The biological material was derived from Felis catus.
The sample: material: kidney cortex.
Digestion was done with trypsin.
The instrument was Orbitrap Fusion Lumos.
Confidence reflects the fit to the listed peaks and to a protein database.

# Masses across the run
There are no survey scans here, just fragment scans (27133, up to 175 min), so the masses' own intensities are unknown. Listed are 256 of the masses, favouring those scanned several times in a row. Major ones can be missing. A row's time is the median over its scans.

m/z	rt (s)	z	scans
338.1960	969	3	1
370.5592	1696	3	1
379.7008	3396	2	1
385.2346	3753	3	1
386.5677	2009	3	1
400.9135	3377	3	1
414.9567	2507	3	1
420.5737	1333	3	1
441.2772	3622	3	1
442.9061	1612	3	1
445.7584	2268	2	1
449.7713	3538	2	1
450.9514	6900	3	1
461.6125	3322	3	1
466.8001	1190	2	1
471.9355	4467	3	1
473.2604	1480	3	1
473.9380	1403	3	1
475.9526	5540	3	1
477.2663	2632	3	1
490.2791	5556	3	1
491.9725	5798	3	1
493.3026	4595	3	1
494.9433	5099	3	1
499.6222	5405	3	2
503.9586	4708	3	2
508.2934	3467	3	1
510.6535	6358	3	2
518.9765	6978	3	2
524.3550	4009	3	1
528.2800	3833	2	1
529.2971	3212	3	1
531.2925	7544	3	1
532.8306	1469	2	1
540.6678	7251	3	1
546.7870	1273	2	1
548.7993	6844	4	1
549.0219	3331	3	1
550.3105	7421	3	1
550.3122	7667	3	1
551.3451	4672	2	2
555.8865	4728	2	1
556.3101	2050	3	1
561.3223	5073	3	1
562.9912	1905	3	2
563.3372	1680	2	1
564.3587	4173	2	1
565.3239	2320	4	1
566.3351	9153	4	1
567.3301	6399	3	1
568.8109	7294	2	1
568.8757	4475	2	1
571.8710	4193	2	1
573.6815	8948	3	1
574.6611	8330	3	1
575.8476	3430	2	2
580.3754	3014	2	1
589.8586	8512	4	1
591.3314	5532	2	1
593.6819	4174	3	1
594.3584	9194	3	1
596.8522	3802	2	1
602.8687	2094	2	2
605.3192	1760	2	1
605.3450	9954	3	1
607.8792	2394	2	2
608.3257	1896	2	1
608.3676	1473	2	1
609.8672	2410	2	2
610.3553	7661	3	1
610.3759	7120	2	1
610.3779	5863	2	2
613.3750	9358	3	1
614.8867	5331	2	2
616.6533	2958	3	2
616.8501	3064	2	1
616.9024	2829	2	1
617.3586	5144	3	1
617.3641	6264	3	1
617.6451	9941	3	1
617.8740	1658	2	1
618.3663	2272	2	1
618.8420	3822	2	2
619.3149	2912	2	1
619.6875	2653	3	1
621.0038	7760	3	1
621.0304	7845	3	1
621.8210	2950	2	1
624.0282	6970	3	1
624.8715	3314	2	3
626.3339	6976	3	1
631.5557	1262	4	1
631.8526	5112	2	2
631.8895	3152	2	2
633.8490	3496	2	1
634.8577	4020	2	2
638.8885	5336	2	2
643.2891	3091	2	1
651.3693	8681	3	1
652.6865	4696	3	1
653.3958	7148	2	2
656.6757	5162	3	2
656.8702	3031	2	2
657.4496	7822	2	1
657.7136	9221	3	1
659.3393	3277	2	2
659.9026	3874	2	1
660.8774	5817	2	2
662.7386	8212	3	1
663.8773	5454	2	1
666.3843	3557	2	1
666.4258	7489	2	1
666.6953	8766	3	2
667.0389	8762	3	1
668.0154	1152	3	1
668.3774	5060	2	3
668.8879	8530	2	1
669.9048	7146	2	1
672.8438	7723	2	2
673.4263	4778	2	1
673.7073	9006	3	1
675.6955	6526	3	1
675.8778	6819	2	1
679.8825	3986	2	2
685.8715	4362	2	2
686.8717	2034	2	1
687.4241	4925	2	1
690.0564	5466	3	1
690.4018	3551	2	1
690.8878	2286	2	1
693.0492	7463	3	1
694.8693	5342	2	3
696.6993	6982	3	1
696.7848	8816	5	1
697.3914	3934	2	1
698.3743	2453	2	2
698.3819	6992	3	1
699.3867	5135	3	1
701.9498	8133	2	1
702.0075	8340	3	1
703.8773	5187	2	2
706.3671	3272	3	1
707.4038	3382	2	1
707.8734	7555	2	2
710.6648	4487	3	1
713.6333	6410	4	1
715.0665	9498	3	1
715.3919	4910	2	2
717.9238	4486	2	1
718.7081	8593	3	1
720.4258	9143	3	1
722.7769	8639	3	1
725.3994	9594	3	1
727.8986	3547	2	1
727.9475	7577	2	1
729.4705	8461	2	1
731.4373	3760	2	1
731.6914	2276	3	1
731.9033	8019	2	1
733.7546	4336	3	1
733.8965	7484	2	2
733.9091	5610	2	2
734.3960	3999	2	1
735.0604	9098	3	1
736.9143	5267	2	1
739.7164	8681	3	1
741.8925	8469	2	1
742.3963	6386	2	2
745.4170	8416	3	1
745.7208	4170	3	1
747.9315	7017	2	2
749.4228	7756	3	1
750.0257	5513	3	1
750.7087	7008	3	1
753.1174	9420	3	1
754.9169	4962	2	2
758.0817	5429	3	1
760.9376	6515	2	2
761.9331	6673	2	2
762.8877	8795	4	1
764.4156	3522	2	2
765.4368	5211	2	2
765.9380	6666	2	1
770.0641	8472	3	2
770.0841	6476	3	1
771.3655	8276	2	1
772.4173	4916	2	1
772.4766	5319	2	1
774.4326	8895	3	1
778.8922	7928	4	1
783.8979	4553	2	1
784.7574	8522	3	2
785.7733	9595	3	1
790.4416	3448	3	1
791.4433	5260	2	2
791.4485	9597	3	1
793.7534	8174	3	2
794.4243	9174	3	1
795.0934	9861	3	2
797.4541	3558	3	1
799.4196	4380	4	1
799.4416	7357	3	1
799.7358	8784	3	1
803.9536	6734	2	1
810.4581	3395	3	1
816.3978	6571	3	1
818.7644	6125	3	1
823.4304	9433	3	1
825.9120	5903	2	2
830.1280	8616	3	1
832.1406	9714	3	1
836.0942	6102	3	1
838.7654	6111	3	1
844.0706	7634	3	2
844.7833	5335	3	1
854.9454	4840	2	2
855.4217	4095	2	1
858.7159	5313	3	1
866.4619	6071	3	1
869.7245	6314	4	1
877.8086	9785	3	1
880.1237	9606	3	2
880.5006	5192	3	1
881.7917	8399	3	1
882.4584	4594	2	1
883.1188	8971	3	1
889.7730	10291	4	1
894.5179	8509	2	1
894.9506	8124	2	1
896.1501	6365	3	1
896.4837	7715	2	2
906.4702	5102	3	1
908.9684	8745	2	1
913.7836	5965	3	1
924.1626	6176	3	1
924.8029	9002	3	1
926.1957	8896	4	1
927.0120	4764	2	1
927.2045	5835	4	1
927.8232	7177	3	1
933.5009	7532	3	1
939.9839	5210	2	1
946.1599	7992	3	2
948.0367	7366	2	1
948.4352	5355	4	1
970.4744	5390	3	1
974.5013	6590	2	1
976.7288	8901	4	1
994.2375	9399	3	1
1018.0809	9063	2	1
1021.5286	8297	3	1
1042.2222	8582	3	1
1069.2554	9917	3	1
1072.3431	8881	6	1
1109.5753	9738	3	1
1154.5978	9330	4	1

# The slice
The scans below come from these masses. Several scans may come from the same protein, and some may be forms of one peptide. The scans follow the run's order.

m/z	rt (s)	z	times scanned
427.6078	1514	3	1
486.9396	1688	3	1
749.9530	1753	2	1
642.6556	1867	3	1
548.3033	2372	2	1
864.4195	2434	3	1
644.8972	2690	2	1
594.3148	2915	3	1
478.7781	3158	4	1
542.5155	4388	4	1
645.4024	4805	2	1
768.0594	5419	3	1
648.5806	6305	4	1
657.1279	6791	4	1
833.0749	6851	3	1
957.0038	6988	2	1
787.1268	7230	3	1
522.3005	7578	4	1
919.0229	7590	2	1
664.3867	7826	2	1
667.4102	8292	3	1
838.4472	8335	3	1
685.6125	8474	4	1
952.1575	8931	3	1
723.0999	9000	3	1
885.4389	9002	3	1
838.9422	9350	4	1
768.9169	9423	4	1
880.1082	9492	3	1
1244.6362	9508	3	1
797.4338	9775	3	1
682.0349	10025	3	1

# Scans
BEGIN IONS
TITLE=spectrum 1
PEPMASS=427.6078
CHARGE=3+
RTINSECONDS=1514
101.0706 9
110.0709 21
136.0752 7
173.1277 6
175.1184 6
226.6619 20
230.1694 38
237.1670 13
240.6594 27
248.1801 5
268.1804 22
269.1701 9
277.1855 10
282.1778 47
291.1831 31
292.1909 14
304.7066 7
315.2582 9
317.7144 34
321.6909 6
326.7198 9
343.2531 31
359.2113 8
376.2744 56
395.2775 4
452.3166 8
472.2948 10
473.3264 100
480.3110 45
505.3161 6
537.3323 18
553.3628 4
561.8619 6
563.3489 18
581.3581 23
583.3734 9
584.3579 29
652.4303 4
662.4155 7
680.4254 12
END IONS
Explained peaks: y1 +K(tmt) = 376.27, y2 +P = 473.33, y2++ = 237.17, b1 +(tmt)-E = 359.21, b3-H2O = 537.33, whole tag = 230.17
Rank 1: (tmt)-EPVPRPK(tmt)
How sure: 98%
Runners-up: nothing close

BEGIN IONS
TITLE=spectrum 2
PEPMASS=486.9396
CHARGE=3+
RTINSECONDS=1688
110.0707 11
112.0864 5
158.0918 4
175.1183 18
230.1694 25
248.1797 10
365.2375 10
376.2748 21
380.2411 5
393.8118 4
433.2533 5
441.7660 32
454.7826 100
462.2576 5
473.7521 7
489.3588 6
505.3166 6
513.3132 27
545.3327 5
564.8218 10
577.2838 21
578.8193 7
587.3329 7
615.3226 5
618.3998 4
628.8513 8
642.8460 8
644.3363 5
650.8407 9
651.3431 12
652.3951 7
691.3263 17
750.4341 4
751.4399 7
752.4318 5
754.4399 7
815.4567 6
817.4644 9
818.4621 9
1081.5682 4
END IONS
Explained peaks: y1 +R = 175.12, y4 +PLQ = 513.31, y7++ +NVR = 441.77, b2 +(tmt)-MT = 462.26, b3 +D = 577.28, b4 +N = 691.33, b6++ +VR = 473.75, b8++ +PL = 578.82, b9++ +Q = 642.85, y1-NH3 = 158.09, y7-NH3++ = 433.25, y9-NH3 = 1081.57, immonium R-NH3 = 112.09, whole tag = 230.17
Rank 1: (tmt)-MTDNVRPLQR
How sure: 99%
Runners-up: nothing close

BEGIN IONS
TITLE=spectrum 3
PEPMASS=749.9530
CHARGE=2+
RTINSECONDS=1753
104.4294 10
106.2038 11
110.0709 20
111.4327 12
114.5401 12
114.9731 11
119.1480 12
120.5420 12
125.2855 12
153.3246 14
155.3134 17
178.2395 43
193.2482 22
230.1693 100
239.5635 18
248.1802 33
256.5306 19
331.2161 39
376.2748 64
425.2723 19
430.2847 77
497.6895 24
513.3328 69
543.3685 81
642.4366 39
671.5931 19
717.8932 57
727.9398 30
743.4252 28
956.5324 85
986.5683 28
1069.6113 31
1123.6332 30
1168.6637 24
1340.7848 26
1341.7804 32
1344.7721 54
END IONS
Explained peaks: y1 +K(tmt) = 376.27, y2 +H = 513.33, y4 +TE = 743.43, y6 +VN = 956.53, y7 +I = 1069.61, b1 +(tmt)-T = 331.22, b2 +V = 430.28, b3 +I = 543.37, b4 +V = 642.44, b7 +NTE = 986.57, b8 +H = 1123.63, immonium H = 110.07, whole tag = 230.17
Rank 1: (tmt)-TVIVNTEHK(tmt)
How sure: 99%
Runners-up: nothing close

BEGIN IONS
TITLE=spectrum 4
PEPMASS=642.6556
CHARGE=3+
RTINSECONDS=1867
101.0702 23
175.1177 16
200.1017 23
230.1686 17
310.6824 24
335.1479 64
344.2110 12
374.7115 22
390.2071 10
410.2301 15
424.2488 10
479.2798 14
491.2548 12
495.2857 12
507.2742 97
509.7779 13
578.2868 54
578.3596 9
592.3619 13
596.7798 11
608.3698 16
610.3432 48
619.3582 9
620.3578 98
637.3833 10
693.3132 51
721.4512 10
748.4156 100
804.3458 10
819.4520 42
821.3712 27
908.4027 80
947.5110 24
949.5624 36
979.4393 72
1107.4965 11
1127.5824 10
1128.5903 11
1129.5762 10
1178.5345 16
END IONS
Explained peaks: y1 +R = 175.12, y3 +SQ = 390.21, y4 +T = 491.25, y5 +S = 578.29, y6 +D = 693.31, y7 +Q = 821.37, y8 +S = 908.40, y9 +A = 979.44, y10 +Q = 1107.50, y11 +A = 1178.53, b1 +(tmt)-N = 344.21, b2 +Y = 507.27, b3 +L = 620.36, b4 +Q = 748.42, b5 +A = 819.45, b6 +Q = 947.51, y7-NH3 = 804.35, a2 = 479.28, a3 = 592.36, QA internal = 200.10, immonium Q = 101.07, whole tag = 230.17
Rank 1: (tmt)-NYLQAQASQDSTSQR
How sure: 99%
Runners-up: nothing close

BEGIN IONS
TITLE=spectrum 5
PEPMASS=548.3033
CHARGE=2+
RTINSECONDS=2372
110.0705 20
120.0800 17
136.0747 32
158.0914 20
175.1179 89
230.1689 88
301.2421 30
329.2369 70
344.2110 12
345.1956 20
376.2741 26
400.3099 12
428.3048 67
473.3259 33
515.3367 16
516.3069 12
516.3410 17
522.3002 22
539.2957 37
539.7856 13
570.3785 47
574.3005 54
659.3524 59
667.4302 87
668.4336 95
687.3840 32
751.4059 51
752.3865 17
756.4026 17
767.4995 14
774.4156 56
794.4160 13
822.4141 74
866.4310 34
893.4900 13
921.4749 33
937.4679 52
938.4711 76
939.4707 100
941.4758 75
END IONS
Explained peaks: y1 +R = 175.12, y4 +ISF = 522.30, y6 +TE = 752.39, b1 +(tmt)-N = 344.21, b3 +TE = 574.30, b4 +I = 687.38, b5 +S = 774.42, b6 +F = 921.47, y1-NH3 = 158.09, b5-H2O = 756.40, a6 = 893.49, precursor-H2O++ = 539.30, precursor-NH3++ = 539.79, immonium F = 120.08, whole tag = 230.17
Rank 1: (tmt)-NTEISFR
How sure: 98%
Runners-up: nothing close

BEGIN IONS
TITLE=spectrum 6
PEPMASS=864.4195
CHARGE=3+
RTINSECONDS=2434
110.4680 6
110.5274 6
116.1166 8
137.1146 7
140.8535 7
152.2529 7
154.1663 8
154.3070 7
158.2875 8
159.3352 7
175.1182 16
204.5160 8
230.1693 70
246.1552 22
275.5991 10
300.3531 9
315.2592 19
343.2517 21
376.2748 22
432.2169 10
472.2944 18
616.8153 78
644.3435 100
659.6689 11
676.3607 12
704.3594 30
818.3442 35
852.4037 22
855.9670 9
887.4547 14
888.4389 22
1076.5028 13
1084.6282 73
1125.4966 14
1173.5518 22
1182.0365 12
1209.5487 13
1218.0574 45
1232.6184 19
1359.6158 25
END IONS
Explained peaks: y1 +R = 175.12, y2 +A = 246.16, y4 +GE = 432.22, y7 +PC(cam)E = 818.34, y9 +GK(tmt) = 1232.62, y9++ = 616.82, y13++ = 852.40, b1 +(tmt)-L = 343.25, b4 +C(cam)NS = 704.36, b6 +PS = 888.44, b10 = 1359.62, b12++ +GK(tmt) = 887.45, b17++ = 1173.55, a1 = 315.26, a4 = 676.36, whole tag = 230.17
Rank 1: (tmt)-LC(cam)NSPSPQMN(deam)GK(tmt)PC(cam)EGEAR
How sure: 90%
Runners-up: nothing close

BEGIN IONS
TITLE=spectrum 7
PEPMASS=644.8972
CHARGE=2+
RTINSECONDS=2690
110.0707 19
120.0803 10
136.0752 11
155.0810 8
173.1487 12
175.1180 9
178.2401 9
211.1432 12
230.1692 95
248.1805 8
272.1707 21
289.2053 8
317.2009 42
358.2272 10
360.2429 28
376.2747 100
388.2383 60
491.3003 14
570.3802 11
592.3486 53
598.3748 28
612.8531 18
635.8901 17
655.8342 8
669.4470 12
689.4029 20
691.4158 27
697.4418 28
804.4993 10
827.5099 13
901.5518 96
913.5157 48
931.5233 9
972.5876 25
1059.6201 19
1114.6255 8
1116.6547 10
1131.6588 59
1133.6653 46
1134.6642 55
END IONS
Explained peaks: y1 +K(tmt) = 376.27, y2 +D = 491.30, y3 +T = 592.35, y4 +V = 691.42, y5 +L = 804.50, y6 +P = 901.55, y7 +A = 972.59, b1 +(tmt)-S = 317.20, b2 +A = 388.24, b4 +PL = 598.37, b5 +V = 697.44, b7 +TD = 913.52, a1 = 289.21, a2 = 360.24, a4 = 570.38, a5 = 669.45, precursor-H2O++ = 635.89, PL internal = 211.14, whole tag = 230.17
Rank 1: (tmt)-SAPLVTDK(tmt)
How sure: 99%
Runners-up: nothing close

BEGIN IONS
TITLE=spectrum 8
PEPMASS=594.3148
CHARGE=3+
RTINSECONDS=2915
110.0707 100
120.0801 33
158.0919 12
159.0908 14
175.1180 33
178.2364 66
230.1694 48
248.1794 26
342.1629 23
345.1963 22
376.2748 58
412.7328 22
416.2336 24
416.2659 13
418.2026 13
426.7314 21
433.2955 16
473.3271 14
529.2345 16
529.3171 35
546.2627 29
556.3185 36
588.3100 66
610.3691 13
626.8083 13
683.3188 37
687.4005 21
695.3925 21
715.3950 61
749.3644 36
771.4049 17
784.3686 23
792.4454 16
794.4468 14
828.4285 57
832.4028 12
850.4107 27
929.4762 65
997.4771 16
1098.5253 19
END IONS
Explained peaks: y1 +R = 175.12, y5 = 556.32, y7 +NT = 771.40, y8 +G = 828.43, y9 +T = 929.48, y11++ +WH = 626.81, y11+++ = 418.20, b1 +(tmt)-N(deam) = 345.20, b2 +A = 416.23, b3 +L = 529.32, b4 +W = 715.40, b5++ +H = 426.73, y1-NH3 = 158.09, a4 = 687.40, precursor-H2O+++ = 588.31, immonium H = 110.07, immonium W = 159.09, whole tag = 230.17
Rank 1: (tmt)-N(deam)ALWHTGNTPGQVR
How sure: 99%
Runners-up: nothing close

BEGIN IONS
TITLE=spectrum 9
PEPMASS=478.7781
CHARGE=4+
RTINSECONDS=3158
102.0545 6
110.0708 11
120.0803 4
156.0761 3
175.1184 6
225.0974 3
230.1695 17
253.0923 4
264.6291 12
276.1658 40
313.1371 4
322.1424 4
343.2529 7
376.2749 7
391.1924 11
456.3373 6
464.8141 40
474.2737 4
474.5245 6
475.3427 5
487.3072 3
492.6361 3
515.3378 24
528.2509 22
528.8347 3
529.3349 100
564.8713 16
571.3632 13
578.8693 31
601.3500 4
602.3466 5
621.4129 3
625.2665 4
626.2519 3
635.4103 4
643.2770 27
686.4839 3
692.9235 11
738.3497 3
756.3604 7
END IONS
Explained peaks: y1 +R = 175.12, y2 +T = 276.17, y3 +D = 391.19, y4 +H = 528.25, y4++ = 264.63, y5 +N(deam) = 643.28, y5++ = 322.14, y6 +I = 756.36, b1 +(tmt)-L = 343.25, b2 +I = 456.34, b3 +D = 571.36, b4++ +K(tmt) = 464.81, b5++ +E = 529.33, b6++ +V = 578.87, b7++ +I = 635.41, b8++ +N(deam) = 692.92, y5-H2O = 625.27, y5-NH3 = 626.25, y5-H2O++ = 313.14, y6-H2O = 738.35, precursor-H2O++++ = 474.27, precursor-NH3++++ = 474.52, N(deam)H-CO internal = 225.10, N(deam)H internal = 253.09, K(tmt)E internal = 487.31, immonium E = 102.05, immonium H = 110.07, whole tag = 230.17
Rank 1: (tmt)-LIDK(tmt)EVIN(deam)HDTR
How sure: 90%
Runners-up: nothing close

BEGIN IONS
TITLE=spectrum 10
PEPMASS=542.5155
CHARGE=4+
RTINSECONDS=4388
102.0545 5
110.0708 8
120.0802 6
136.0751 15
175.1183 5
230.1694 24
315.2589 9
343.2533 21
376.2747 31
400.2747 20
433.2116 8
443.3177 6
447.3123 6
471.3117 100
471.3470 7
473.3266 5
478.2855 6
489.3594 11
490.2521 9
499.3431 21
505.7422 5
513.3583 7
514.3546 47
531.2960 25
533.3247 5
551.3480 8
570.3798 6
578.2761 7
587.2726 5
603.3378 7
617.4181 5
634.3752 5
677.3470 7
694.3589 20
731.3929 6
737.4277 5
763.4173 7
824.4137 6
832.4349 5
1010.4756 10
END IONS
Explained peaks: y1 +R = 175.12, y4 +EHH = 578.28, y5 +V = 677.35, y6 +F = 824.41, y8 +GE = 1010.48, y8++ = 505.74, y9++ +Y = 587.27, b3 +(tmt)-SVD = 531.30, b4 +Y = 694.36, GEFV internal = 433.21, immonium E = 102.05, immonium H = 110.07, immonium F = 120.08, immonium Y = 136.08, whole tag = 230.17
Rank 1: (tmt)-SVDYVNSYGEFVEHHR
How sure: 99%
Runners-up: nothing close

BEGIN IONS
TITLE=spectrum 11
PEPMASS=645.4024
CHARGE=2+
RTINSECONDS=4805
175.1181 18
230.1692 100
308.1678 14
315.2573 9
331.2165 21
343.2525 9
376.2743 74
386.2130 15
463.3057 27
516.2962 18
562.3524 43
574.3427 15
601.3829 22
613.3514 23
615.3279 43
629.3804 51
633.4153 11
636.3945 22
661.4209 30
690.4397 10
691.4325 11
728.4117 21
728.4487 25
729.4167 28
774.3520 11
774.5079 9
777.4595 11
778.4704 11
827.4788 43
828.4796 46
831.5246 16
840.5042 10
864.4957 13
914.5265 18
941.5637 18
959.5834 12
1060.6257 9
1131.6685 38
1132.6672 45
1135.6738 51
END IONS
Explained peaks: y1 +K(tmt) = 376.27, y2 +W = 562.35, y3 +V = 661.42, y4 +I = 774.51, y5 +G = 831.52, y6 +Q = 959.58, b1 +(tmt)-T = 331.22, b3 +QG = 516.30, b4 +I = 629.38, b5 +V = 728.45, b6 +W = 914.53, a4 = 601.38, precursor-H2O++ = 636.39, whole tag = 230.17
Rank 1: (tmt)-TQGIVWK(tmt)
How sure: 99%
Runners-up: nothing close

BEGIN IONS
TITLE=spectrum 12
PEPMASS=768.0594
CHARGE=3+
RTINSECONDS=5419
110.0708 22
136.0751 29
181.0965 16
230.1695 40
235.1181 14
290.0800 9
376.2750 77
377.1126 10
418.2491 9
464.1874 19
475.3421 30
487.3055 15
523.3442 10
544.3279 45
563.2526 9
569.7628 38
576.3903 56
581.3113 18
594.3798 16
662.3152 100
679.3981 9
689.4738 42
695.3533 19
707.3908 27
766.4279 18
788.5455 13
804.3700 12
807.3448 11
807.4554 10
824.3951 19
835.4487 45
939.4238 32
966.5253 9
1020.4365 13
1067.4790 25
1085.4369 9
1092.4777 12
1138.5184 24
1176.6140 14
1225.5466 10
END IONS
Explained peaks: y1 +K(tmt) = 376.28, y2 +V = 475.34, y3 +T = 576.39, y4 +L = 689.47, y5 +V = 788.55, b2 +(tmt)-ST = 418.25, b3 +Y = 581.31, b4 +N = 695.35, b5 +E = 824.40, b6 +D = 939.42, b7 +Q = 1067.48, b8 +A = 1138.52, b9 +S = 1225.55, C(cam)E internal = 290.08, SC(cam)E internal = 377.11, immonium Y = 136.08, whole tag = 230.17
Rank 1: (tmt)-STYNEDQASC(cam)EVLTVK(tmt)
How sure: 99%
Runners-up: nothing close

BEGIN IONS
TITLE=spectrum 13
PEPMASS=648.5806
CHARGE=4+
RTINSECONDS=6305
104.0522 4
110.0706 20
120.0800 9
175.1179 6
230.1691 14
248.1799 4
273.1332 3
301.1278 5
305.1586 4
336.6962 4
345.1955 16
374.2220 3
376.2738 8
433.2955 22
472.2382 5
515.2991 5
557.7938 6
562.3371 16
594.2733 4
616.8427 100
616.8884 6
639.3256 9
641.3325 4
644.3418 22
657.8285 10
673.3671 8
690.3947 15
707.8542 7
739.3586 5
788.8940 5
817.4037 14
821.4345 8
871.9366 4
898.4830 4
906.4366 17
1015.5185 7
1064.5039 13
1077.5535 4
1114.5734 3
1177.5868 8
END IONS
Explained peaks: y1 +K(tmt) = 376.27, y2 +G = 433.30, y3 +E = 562.34, y4 +Q = 690.39, y5 +M = 821.43, y7 +GH = 1015.52, y8 +V = 1114.57, y8++ = 557.79, y9++ +Y = 639.33, y10++ +H = 707.85, y10+++ = 472.24, b1 +(tmt)-N(deam) = 345.20, b3 +GL = 515.30, b4 +E = 644.34, b6 +FD = 906.44, b8 +TG = 1064.50, b9 +I = 1177.59, b10++ +H = 657.83, b11++ +Y = 739.36, b12++ +V = 788.89, b13++ +G = 817.40, y4-NH3 = 673.37, y4-H2O++ = 336.70, a2 = 374.22, HY-CO internal = 273.13, HY internal = 301.13, immonium M = 104.05, immonium H = 110.07, immonium F = 120.08, whole tag = 230.17
Rank 1: (tmt)-N(deam)GLEFDTGIHYVGHMQEGK(tmt)
How sure: 99%
Runners-up: nothing close

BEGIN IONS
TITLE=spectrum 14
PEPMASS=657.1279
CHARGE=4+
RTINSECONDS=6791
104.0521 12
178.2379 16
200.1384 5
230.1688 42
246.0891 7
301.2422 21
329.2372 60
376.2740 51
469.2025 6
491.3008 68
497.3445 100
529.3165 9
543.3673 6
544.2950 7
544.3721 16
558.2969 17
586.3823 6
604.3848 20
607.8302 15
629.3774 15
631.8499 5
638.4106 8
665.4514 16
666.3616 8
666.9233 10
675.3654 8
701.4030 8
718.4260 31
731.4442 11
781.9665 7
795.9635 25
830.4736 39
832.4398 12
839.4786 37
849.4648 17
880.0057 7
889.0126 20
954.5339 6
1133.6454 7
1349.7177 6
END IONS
Explained peaks: y1 +K(tmt) = 376.27, y2 +D = 491.30, y3 +L = 604.38, y4 +N = 718.43, y5 +M = 849.46, b1 +(tmt)-V = 329.24, b5++ = 497.34, b8++ +PNA = 638.41, b9++ +G = 666.92, b10++ +E = 731.44, b11++ +E = 795.96, b12++ +S = 839.48, b13++ +V = 889.01, b14++ +M = 954.53, y3-H2O = 586.38, y4-NH3 = 701.40, y5-NH3 = 832.44, b12-H2O++ = 830.47, b13-H2O++ = 880.01, a1 = 301.24, MN internal = 246.09, PNAGE internal = 469.20, PPIK(tmt) internal = 665.45, immonium M = 104.05, whole tag = 230.17
Rank 1: (tmt)-VPPIK(tmt)PNAGEESVMNLDK(tmt)
How sure: 99%
Runners-up: nothing close

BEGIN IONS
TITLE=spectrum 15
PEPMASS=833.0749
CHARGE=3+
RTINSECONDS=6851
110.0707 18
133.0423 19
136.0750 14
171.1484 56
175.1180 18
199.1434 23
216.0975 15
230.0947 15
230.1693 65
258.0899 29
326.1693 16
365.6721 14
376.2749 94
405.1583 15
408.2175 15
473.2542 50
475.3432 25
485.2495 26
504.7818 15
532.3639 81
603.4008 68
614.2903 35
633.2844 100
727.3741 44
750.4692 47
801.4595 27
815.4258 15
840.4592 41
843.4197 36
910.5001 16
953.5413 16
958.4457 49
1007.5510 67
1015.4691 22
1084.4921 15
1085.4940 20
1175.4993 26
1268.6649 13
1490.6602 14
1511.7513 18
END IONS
Explained peaks: y1 +K(tmt) = 376.27, y2 +V = 475.34, y3 +G = 532.36, y4 +A = 603.40, y5 +F = 750.47, y6 +C(cam) = 910.50, y7 +P = 1007.55, b2 +(tmt)-QD = 473.25, b3 +C(cam) = 633.28, b5 +PI = 843.42, b6 +D = 958.45, b7 +G = 1015.47, b8 +C(cam) = 1175.50, a5 = 815.43, C(cam)P-CO internal = 230.09, C(cam)P internal = 258.09, PID internal = 326.17, PC(cam)F internal = 405.16, immonium C(cam) = 133.04, whole tag = 230.17
Rank 1: (tmt)-QDC(cam)PIDGC(cam)LSNPC(cam)FAGVK(tmt) via the M+1 peak
How sure: 99%
Runners-up: nothing close

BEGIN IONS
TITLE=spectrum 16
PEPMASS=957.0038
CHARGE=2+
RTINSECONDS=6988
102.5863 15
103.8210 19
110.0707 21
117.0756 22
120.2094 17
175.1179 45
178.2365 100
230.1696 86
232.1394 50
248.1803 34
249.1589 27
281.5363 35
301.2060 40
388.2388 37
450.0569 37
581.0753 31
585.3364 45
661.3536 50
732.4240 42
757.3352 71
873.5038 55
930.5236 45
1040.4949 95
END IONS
Explained peaks: y1 +R = 175.12, y5 = 585.34, y10 = 1040.49, b1 +(tmt)-A = 301.21, b2 +S = 388.24, b4 +LC(cam) = 661.35, b6 +VL = 873.50, b7 +G = 930.52, whole tag = 230.17
Rank 1: (tmt)-ASLC(cam)VLGPGDEAPLER
How sure: 90%
Runners-up: nothing close

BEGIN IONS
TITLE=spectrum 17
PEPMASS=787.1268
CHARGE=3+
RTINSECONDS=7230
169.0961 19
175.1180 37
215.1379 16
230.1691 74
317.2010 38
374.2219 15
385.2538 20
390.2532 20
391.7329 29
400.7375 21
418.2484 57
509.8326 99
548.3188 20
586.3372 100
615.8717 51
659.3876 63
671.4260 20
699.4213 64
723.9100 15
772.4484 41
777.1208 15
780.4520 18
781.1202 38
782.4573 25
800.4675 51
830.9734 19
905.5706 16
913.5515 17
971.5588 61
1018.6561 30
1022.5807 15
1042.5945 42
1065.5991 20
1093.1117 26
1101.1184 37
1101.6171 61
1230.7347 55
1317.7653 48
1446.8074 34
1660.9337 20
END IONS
Explained peaks: y1 +R = 175.12, y3 +PL = 385.25, y4 +Y = 548.32, y5 +K(tmt) = 905.57, y6 +I = 1018.66, y6++ = 509.83, y8 +PD = 1230.73, y8++ = 615.87, y9 +S = 1317.77, y9++ = 659.39, y10 +E = 1446.81, y10++ = 723.91, y11++ +L = 780.45, y12 +T = 1660.93, y12++ = 830.97, y15++ +PAI = 971.56, b1 +(tmt)-S = 317.20, b2 +T = 418.25, b4 +PA = 586.34, b5 +I = 699.42, b6 +T = 800.47, b7 +L = 913.55, b8 +E = 1042.59, b6-H2O = 782.46, a2 = 390.25, a5 = 671.43, precursor-H2O+++ = 781.12, PA internal = 169.10, IT internal = 215.14, whole tag = 230.17
Rank 1: (tmt)-STPAITLESPDIK(tmt)YPLR
How sure: 99%
Runners-up: nothing close

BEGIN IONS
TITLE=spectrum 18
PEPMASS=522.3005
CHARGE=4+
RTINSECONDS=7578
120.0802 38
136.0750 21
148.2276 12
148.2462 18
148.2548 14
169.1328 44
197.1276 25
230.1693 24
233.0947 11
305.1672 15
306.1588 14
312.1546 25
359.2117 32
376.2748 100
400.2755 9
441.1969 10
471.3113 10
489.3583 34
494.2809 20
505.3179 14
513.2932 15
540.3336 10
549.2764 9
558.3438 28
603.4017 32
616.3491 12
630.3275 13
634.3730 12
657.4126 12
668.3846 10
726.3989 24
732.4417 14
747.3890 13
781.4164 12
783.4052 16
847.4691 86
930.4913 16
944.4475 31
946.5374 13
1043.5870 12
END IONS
Explained peaks: y1 +K(tmt) = 376.27, y2 +I = 489.36, y3 +N = 603.40, y4 +E = 732.44, y5 +D = 847.47, y6 +V = 946.54, b2 +(tmt)-LG = 400.28, b3 +A = 471.31, b4 +S = 558.34, b5 +V = 657.41, b9 = 1043.59, y7-H2O++ = 513.29, b4-H2O = 540.33, PV-CO internal = 169.13, PV internal = 197.13, DPV internal = 312.15, PVDE internal = 441.20, whole tag = 230.17
Rank 1: (tmt)-LGASVTGIDPVDENIK(tmt)
How sure: 99%
Runners-up: nothing close

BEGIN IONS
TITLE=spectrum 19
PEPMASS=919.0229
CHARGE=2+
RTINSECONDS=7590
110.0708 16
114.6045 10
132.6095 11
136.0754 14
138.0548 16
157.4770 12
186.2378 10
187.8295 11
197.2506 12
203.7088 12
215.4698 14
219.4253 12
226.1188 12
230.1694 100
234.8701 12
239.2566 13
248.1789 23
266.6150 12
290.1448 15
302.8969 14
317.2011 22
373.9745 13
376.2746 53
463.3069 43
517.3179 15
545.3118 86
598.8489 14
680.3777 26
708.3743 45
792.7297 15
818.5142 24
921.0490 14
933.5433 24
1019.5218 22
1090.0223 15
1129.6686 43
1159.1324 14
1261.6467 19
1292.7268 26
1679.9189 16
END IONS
Explained peaks: y1 +K(tmt) = 376.27, y2 +S = 463.31, y5 +LEI = 818.51, y6 +D = 933.54, y8 +PV = 1129.67, y9 +Y = 1292.73, b1 +(tmt)-S = 317.20, b3 +VE = 545.31, b4 +Y = 708.37, b7 +PVD = 1019.52, b9 +LE = 1261.65, a3 = 517.32, a4 = 680.38, immonium Y = 136.08, whole tag = 230.17
Rank 1: (tmt)-SVEYPVDLEISK(tmt)
How sure: 99%
Runners-up: nothing close

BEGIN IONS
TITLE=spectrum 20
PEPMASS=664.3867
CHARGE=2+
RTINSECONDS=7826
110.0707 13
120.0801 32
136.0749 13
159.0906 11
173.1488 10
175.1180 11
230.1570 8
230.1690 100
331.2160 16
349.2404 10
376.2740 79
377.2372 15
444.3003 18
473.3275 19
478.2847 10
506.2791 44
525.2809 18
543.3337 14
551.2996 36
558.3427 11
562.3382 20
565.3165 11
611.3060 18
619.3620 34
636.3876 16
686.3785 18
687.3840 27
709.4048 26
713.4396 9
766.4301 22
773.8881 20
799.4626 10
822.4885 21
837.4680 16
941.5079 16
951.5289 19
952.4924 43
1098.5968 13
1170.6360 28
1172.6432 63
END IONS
Explained peaks: y1 +K(tmt) = 376.27, y3 +AD = 562.34, y4 +F = 709.40, y5 +L = 822.49, y6 +E = 951.53, b1 +(tmt)-F = 377.24, b2 +E = 506.28, b3 +L = 619.36, b4 +F = 766.43, b5 +A = 837.47, b6 +D = 952.49, a1 = 349.24, a2 = 478.28, immonium F = 120.08, whole tag = 230.17
Rank 1: (tmt)-FELFADK(tmt)
How sure: 99%
Runners-up: nothing close

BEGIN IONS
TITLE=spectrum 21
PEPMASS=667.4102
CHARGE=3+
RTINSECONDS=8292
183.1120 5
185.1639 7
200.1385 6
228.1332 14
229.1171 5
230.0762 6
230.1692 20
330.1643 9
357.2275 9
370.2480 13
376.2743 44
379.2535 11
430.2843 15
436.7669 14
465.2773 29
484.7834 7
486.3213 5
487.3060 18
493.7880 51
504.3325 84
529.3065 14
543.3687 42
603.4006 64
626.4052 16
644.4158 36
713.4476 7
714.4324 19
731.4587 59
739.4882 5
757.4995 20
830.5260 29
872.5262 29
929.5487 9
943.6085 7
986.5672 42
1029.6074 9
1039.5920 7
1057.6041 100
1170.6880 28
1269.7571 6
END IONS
Explained peaks: y1 +K(tmt) = 376.27, y2 +Q = 504.33, y3 +V = 603.40, y4 +Q = 731.46, y5 +V = 830.53, y6 +L = 943.61, b2 +(tmt)-SI = 430.28, b3 +I = 543.37, b4 +T = 644.42, b5 +L = 757.50, b6 +D = 872.53, b7 +G = 929.55, b8 +G = 986.57, b9 +A = 1057.60, b10 +L = 1170.69, b11 +V = 1269.76, y2-H2O = 486.32, y2-NH3 = 487.31, y4-H2O = 713.45, y4-NH3 = 714.43, b4-H2O = 626.41, b5-H2O = 739.49, b9-H2O = 1039.59, a9 = 1029.61, VQ-CO internal = 200.14, VQ internal = 228.13, LD internal = 229.12, DGG internal = 230.08, TLD internal = 330.16, whole tag = 230.17
Rank 1: (tmt)-SIITLDGGALVQVQK(tmt)
How sure: 99%
Runners-up: nothing close

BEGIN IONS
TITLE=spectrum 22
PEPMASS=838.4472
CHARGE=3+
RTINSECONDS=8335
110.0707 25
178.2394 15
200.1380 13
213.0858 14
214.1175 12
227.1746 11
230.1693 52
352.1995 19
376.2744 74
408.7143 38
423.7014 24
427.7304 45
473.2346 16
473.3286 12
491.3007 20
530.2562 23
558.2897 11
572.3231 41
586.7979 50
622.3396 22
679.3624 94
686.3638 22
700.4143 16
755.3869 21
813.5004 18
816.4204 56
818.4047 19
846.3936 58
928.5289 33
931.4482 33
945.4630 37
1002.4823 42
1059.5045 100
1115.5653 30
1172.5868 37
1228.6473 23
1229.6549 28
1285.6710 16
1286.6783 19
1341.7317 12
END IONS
Explained peaks: y1 +K(tmt) = 376.27, y2 +D = 491.30, y3 +M = 622.34, y4 +G = 679.36, y5 +H = 816.42, y5++ = 408.71, y6 +D = 931.45, y7 +A = 1002.48, y8 +L = 1115.57, y8++ = 558.29, y9 +L = 1228.65, y10 +I = 1341.73, b3 +(tmt)-NLD = 572.32, b4 +N = 686.36, b5 +C(cam) = 846.39, b6 +V = 945.46, b7 +N = 1059.50, b8 +I = 1172.59, b9 +I = 1285.67, a5 = 818.40, VN internal = 214.12, II internal = 227.17, immonium H = 110.07, whole tag = 230.17, y9 isotope = 1229.65, b9 isotope = 1286.68
Rank 1: (tmt)-NLDNC(cam)VNIILLADHGMDK(tmt)
How sure: 99%
Runners-up: nothing close

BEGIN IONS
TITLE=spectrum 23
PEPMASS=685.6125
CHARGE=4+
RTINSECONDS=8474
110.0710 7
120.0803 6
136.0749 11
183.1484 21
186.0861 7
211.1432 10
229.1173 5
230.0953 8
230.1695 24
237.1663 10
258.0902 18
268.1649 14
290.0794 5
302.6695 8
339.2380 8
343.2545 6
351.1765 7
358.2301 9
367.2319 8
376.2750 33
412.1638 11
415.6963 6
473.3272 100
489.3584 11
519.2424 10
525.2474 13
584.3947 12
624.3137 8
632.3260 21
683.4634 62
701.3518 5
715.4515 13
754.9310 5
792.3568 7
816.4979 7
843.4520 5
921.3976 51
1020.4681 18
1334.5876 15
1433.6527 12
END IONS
Explained peaks: y1 +K(tmt) = 376.28, y2 +P = 473.33, y2++ = 237.17, y4 +PL = 683.46, b2 +(tmt)-EC(cam) = 519.24, b3 +I = 632.33, b4 +C(cam) = 792.36, b5 +E = 921.40, b6 +V = 1020.47, b9 +EGQ = 1334.59, b10 +V = 1433.65, PL-CO internal = 183.15, GQ internal = 186.09, PL internal = 211.14, EV internal = 229.12, PC(cam)-CO internal = 230.10, PC(cam) internal = 258.09, PGL internal = 268.16, C(cam)E internal = 290.08, PGLV internal = 367.23, PC(cam)PG internal = 412.16, PC(cam)PGL internal = 525.25, PC(cam)PGLV internal = 624.31, whole tag = 230.17
Rank 1: (tmt)-EC(cam)IC(cam)EVEGQVPC(cam)PGLVPLPK(tmt)
How sure: 99%
Runners-up: nothing close

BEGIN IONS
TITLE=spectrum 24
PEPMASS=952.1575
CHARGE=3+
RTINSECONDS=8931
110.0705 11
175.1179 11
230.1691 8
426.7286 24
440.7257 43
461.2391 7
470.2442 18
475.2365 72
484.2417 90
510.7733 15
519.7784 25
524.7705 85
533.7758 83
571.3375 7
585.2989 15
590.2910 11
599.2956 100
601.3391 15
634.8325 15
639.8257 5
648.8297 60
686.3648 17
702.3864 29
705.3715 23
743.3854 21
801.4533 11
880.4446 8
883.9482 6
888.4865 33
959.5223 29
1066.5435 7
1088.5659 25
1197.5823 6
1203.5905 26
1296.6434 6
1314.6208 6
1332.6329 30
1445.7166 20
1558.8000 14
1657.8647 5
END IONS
Explained peaks: y1 +R = 175.12, y7 = 601.34, y8 +T = 702.39, y9 +V = 801.45, y10 +S = 888.49, y11 +A = 959.52, y12 +E = 1088.57, y13 +D = 1203.59, y14 +E = 1332.63, y15 +L = 1445.72, y16 +L = 1558.80, y17 +V = 1657.86, b3 +(tmt)-VQN = 571.34, b4 +N(deam) = 686.36, b5 +G = 743.39, b6 +H = 880.44, b6++ = 440.73, b7++ +S = 484.24, b8 +V = 1066.54, b8++ = 533.78, b9 +M = 1197.58, b9++ = 599.30, b10 +V = 1296.64, b10++ = 648.83, b11++ +L = 705.37, b14++ +LED = 883.95, y14-H2O = 1314.62, b7-H2O++ = 475.24, b8-H2O++ = 524.77, b9-H2O++ = 590.29, b10-H2O++ = 639.83, immonium H = 110.07, whole tag = 230.17
Rank 1: (tmt)-VQNN(deam)GHSVMVLLEDEASVTGGGLAAR
How sure: 98%
Runners-up: nothing close

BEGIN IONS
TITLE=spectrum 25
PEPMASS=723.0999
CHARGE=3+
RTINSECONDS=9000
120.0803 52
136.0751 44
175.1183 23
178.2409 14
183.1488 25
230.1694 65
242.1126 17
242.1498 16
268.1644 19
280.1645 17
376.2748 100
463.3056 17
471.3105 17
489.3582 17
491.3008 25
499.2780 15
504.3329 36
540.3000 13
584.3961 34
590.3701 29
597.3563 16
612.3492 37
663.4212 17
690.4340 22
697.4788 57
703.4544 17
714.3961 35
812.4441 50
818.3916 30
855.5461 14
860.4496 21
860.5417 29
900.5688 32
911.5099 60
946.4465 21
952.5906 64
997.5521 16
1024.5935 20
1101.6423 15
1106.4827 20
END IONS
Explained peaks: y1 +K(tmt) = 376.27, y2 +D = 491.30, y3 +V = 590.37, y4 +L = 703.45, b4 = 597.36, b7 +SAG = 812.44, b8 +V = 911.51, b9 +I = 1024.59, whole tag = 230.17
Rank 1: (tmt)-NGPVSAGVIQALQLVDK(tmt)
How sure: 99%
Runners-up: nothing close

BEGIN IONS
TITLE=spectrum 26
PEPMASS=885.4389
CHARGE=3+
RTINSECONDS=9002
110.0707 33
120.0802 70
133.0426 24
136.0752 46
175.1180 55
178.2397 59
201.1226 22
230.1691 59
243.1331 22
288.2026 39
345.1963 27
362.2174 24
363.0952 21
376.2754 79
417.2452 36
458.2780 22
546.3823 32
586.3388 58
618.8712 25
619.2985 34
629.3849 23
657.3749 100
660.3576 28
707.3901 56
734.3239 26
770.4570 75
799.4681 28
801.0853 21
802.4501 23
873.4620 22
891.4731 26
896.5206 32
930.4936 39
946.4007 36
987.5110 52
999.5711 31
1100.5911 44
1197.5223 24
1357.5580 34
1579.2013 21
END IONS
Explained peaks: y1 +R = 175.12, y2 +L = 288.20, y3 +E = 417.25, b1 +(tmt)-D = 345.20, b2 +L = 458.28, b3 +Q = 586.34, b4 +A = 657.37, b5 +I = 770.46, b6 +C(cam) = 930.49, b7 +G = 987.51, b8 +I = 1100.59, y7-CH4SO = 799.47, y9-CH4SO = 999.57, a4 = 629.38, SC(cam)D internal = 363.10, immonium C(cam) = 133.04, whole tag = 230.17
Rank 1: (tmt)-DLQAIC(cam)GISC(cam)DELSSM(ox)VLELR
How sure: 99%
Runners-up: nothing close

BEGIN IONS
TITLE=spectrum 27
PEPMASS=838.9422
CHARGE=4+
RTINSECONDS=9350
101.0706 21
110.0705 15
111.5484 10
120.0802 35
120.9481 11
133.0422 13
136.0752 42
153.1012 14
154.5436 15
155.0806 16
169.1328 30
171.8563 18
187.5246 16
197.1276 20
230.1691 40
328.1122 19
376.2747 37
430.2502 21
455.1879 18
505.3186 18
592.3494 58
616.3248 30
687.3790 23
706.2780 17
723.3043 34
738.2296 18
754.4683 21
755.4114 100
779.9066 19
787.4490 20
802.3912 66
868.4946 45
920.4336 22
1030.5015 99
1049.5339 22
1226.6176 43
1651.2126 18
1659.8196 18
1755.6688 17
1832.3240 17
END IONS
Explained peaks: y1 +K(tmt) = 376.27, y2 +E = 505.32, y3 +S = 592.35, y4 +Y = 755.41, y5 +I = 868.49, b2 +(tmt)-AE = 430.25, b3 +W = 616.32, b5 +AD = 802.39, b7 +ID = 1030.50, b9 +PV = 1226.62, GP internal = 155.08, PV-CO internal = 169.13, PV internal = 197.13, PQND internal = 455.19, immonium Q = 101.07, immonium Y = 136.08, whole tag = 230.17
Rank 1: (tmt)-AEWADIDPVPQNDGPNPVVQIIYSEK(tmt)
How sure: 90%
Runners-up: nothing close

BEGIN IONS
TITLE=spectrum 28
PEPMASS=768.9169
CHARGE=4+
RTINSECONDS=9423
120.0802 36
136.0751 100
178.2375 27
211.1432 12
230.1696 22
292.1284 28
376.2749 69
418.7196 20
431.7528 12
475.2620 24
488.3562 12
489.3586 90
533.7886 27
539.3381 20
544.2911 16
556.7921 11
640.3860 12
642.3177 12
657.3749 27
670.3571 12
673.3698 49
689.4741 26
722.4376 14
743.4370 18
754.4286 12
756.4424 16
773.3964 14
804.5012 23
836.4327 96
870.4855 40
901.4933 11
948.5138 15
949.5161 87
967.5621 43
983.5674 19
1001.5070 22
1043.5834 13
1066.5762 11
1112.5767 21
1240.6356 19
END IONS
Explained peaks: y1 +K(tmt) = 376.27, y2 +Y = 539.34, y3 +T = 640.39, y4 +N = 754.43, y5 +F = 901.49, b3 +(tmt)-GQE = 544.29, b4 +L = 657.37, b5 +V = 756.44, b6 +N = 870.49, b7 +I = 983.57, y9-NH3 = 1240.64, immonium F = 120.08, immonium Y = 136.08, whole tag = 230.17
Rank 1: (tmt)-GQELVNIYC(cam)PIVISDAGLFNTYK(tmt)
How sure: 90%
Runners-up: nothing close

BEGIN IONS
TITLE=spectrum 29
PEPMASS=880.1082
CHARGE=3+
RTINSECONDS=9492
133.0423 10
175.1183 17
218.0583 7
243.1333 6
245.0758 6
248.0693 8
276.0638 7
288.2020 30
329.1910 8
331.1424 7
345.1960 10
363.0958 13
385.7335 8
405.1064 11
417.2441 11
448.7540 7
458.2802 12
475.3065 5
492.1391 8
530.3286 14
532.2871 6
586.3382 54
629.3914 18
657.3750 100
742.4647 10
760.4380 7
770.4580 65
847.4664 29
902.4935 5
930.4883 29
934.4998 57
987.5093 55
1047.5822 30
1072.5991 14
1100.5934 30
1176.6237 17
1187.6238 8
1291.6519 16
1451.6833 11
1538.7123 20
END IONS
Relative to scan 26, this peptide measures about 15.99 Da lighter. Recurring here: scan 26's b4, b5, b6, b7, b8, y1, y2 and y3.
Explained peaks: y1 +R = 175.12, y2 +L = 288.20, y3 +E = 417.24, y4 +L = 530.33, y5 +V = 629.39, y6 +M = 760.44, y7 +S = 847.47, y8 +S = 934.50, y9 +L = 1047.58, y10 +E = 1176.62, y11 +D = 1291.65, y12 +C(cam) = 1451.68, y13 +S = 1538.71, b1 +(tmt)-D = 345.20, b2 +L = 458.28, b3 +Q = 586.34, b4 +A = 657.38, b5 +I = 770.46, b6 +C(cam) = 930.49, b7 +G = 987.51, b8 +I = 1100.59, b9 +S = 1187.62, a5 = 742.46, a6 = 902.49, a8 = 1072.60, C(cam)G internal = 218.06, EL internal = 243.13, DE internal = 245.08, SC(cam) internal = 248.07, C(cam)D internal = 276.06, IC(cam)G internal = 331.14, SC(cam)D internal = 363.10, C(cam)DE internal = 405.11, SC(cam)DE internal = 492.14, immonium C(cam) = 133.04
Rank 1: (tmt)-DLQAIC(cam)GISC(cam)DELSSMVLELR
How sure: 99%
Runners-up: nothing close

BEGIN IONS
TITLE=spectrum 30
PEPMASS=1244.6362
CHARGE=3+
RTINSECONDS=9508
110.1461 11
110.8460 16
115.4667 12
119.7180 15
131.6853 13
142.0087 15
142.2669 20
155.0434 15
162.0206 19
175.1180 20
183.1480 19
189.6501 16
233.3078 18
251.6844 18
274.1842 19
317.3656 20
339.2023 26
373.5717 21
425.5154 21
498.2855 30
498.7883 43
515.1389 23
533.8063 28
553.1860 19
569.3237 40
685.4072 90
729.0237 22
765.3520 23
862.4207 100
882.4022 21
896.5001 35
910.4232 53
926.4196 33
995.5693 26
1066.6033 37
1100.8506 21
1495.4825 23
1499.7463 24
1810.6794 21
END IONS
Explained peaks: no ion series assigned
Rank 1: no reliable match

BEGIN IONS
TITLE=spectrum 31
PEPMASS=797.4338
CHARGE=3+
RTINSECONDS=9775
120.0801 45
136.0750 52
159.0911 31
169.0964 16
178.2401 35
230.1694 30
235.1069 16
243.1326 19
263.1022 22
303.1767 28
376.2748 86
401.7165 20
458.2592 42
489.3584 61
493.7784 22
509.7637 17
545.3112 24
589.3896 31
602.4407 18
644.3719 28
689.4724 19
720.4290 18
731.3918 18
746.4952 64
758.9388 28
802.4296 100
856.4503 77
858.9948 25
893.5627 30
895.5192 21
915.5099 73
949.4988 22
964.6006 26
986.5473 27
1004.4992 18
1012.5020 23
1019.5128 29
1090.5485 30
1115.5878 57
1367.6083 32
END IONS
Explained peaks: no ion series assigned
Rank 1: not identified

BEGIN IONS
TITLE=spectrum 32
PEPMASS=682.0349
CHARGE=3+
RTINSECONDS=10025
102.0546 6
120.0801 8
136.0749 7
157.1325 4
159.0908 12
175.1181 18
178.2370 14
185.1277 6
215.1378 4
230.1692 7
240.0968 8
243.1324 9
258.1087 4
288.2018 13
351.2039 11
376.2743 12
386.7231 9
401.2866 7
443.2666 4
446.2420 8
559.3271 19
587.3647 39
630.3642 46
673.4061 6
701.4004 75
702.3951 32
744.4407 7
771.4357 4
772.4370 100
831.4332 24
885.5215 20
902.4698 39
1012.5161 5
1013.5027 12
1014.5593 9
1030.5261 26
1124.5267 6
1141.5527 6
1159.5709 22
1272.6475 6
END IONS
Explained peaks: y1 +R = 175.12, y2 +L = 288.20, y3 +L = 401.29, y4 +W = 587.36, y5 +D = 702.40, y6 +E = 831.43, y7 +A = 902.47, y8 +Q = 1030.53, y9 +E = 1159.57, y10 +L = 1272.65, b2 +(tmt)-SE = 446.24, b3 +L = 559.33, b4 +A = 630.36, b5 +A = 701.40, b6 +A = 772.44, b7 +L = 885.52, b8 +E = 1014.56, y8-H2O = 1012.52, y8-NH3 = 1013.50, y9-H2O = 1141.55, a5 = 673.41, a6 = 744.44, LA-CO internal = 157.13, LA internal = 185.13, EL-CO internal = 215.14, EQ-H2O internal = 240.10, EL internal = 243.13, EQ internal = 258.11, immonium E = 102.05, immonium W = 159.09, whole tag = 230.17
Rank 1: (tmt)-SELAAALEQAEDWLLR
How sure: 99%
Runners-up: nothing close

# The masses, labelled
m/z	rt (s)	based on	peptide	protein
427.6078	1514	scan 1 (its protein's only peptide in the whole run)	(tmt)-EPVPRPK(tmt)	CFAP70 (rests on one peptide)
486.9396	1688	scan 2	(tmt)-MTDNVRPLQR	CA4
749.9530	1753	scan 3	(tmt)-TVIVNTEHK(tmt)	MYLK
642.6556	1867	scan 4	(tmt)-NYLQAQASQDSTSQR	ACOX2
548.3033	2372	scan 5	(tmt)-NTEISFR	FABP4
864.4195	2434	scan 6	(tmt)-LC(cam)NSPSPQMN(deam)GK(tmt)PC(cam)EGEAR	THBS1
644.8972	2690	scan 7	(tmt)-SAPLVTDK(tmt)	RETSAT
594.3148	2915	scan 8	(tmt)-N(deam)ALWHTGNTPGQVR	THBS1
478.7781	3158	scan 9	(tmt)-LIDK(tmt)EVIN(deam)HDTR	CYB5R3
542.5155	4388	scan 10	(tmt)-SVDYVNSYGEFVEHHR	TXNRD3
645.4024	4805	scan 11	(tmt)-TQGIVWK(tmt)	CAPN2
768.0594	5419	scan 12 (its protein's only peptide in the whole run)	(tmt)-STYNEDQASC(cam)EVLTVK(tmt)	PPM1H (rests on one peptide)
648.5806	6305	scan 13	(tmt)-N(deam)GLEFDTGIHYVGHMQEGK(tmt)	RETSAT
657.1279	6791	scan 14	(tmt)-VPPIK(tmt)PNAGEESVMNLDK(tmt)	SDHA
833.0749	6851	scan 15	(tmt)-QDC(cam)PIDGC(cam)LSNPC(cam)FAGVK(tmt) via the M+1 peak	THBS1
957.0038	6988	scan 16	(tmt)-ASLC(cam)VLGPGDEAPLER	DYSF
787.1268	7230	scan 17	(tmt)-STPAITLESPDIK(tmt)YPLR	CYB5R3
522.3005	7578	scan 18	(tmt)-LGASVTGIDPVDENIK(tmt)	COQ3
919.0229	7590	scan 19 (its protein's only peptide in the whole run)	(tmt)-SVEYPVDLEISK(tmt)	USP10 (rests on one peptide)
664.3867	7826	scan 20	(tmt)-FELFADK(tmt)	a variant or close relative of PPIA
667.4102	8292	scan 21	(tmt)-SIITLDGGALVQVQK(tmt)	FABP4
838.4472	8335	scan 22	(tmt)-NLDNC(cam)VNIILLADHGMDK(tmt)	ENPP3
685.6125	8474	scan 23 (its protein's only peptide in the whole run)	(tmt)-EC(cam)IC(cam)EVEGQVPC(cam)PGLVPLPK(tmt)	MRPS25 (rests on one peptide)
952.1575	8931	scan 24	(tmt)-VQNN(deam)GHSVMVLLEDEASVTGGGLAAR	CA4
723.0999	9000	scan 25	(tmt)-NGPVSAGVIQALQLVDK(tmt)	ENPP3
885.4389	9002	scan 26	(tmt)-DLQAIC(cam)GISC(cam)DELSSM(ox)VLELR	THBS1
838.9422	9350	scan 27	(tmt)-AEWADIDPVPQNDGPNPVVQIIYSEK(tmt)	FNTA
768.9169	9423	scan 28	(tmt)-GQELVNIYC(cam)PIVISDAGLFNTYK(tmt)	RETSAT
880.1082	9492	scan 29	(tmt)-DLQAIC(cam)GISC(cam)DELSSMVLELR	THBS1
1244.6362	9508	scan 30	unknown	-
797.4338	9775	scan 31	unknown	-
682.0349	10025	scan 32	(tmt)-SELAAALEQAEDWLLR	DYSF

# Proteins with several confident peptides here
- Scans 2 and 24: 2 peptides of Carbonic anhydrase (CA4, A0ABI7XS31). These scans cover residues 83-108 and 267-276 of its 313 residues.
- Scans 5 and 21: 2 peptides of Cytosolic fatty-acid binding proteins domain-containing protein (FABP4, A0ABI7W7X0). These scans cover residues 60-66 and 83-97 of its 132 residues.
- Scans 6, 8, 15, 26 and 29: 4 peptides of Thrombospondin 1 (THBS1, A0ABI7YQD1). These scans cover residues 265-285, 461-479, 544-561 and 1078-1091 of its 1170 residues.
- Scans 7, 13 and 28: 3 peptides of All-trans-retinol 13,14-reductase (RETSAT, A0ABI7W0M5). These scans cover residues 44-51, 115-133 and 342-364 of its 611 residues.
- Scans 9 and 17: 2 peptides of NADH-cytochrome b5 reductase (CYB5R3, A0A1W7GKK0). These scans cover residues 7-35 of its 278 residues.
- Scans 16 and 32: 2 peptides of C2 domain-containing protein (DYSF, A0ABI7XT33). These scans cover residues 373-388 and 783-798 of its 2121 residues.
- Scans 22 and 25: 2 peptides of Ectonucleotide pyrophosphatase/phosphodiesterase family member 3 (ENPP3, A0ABI7XG65). These scans cover residues 331-347 and 360-377 of its 874 residues.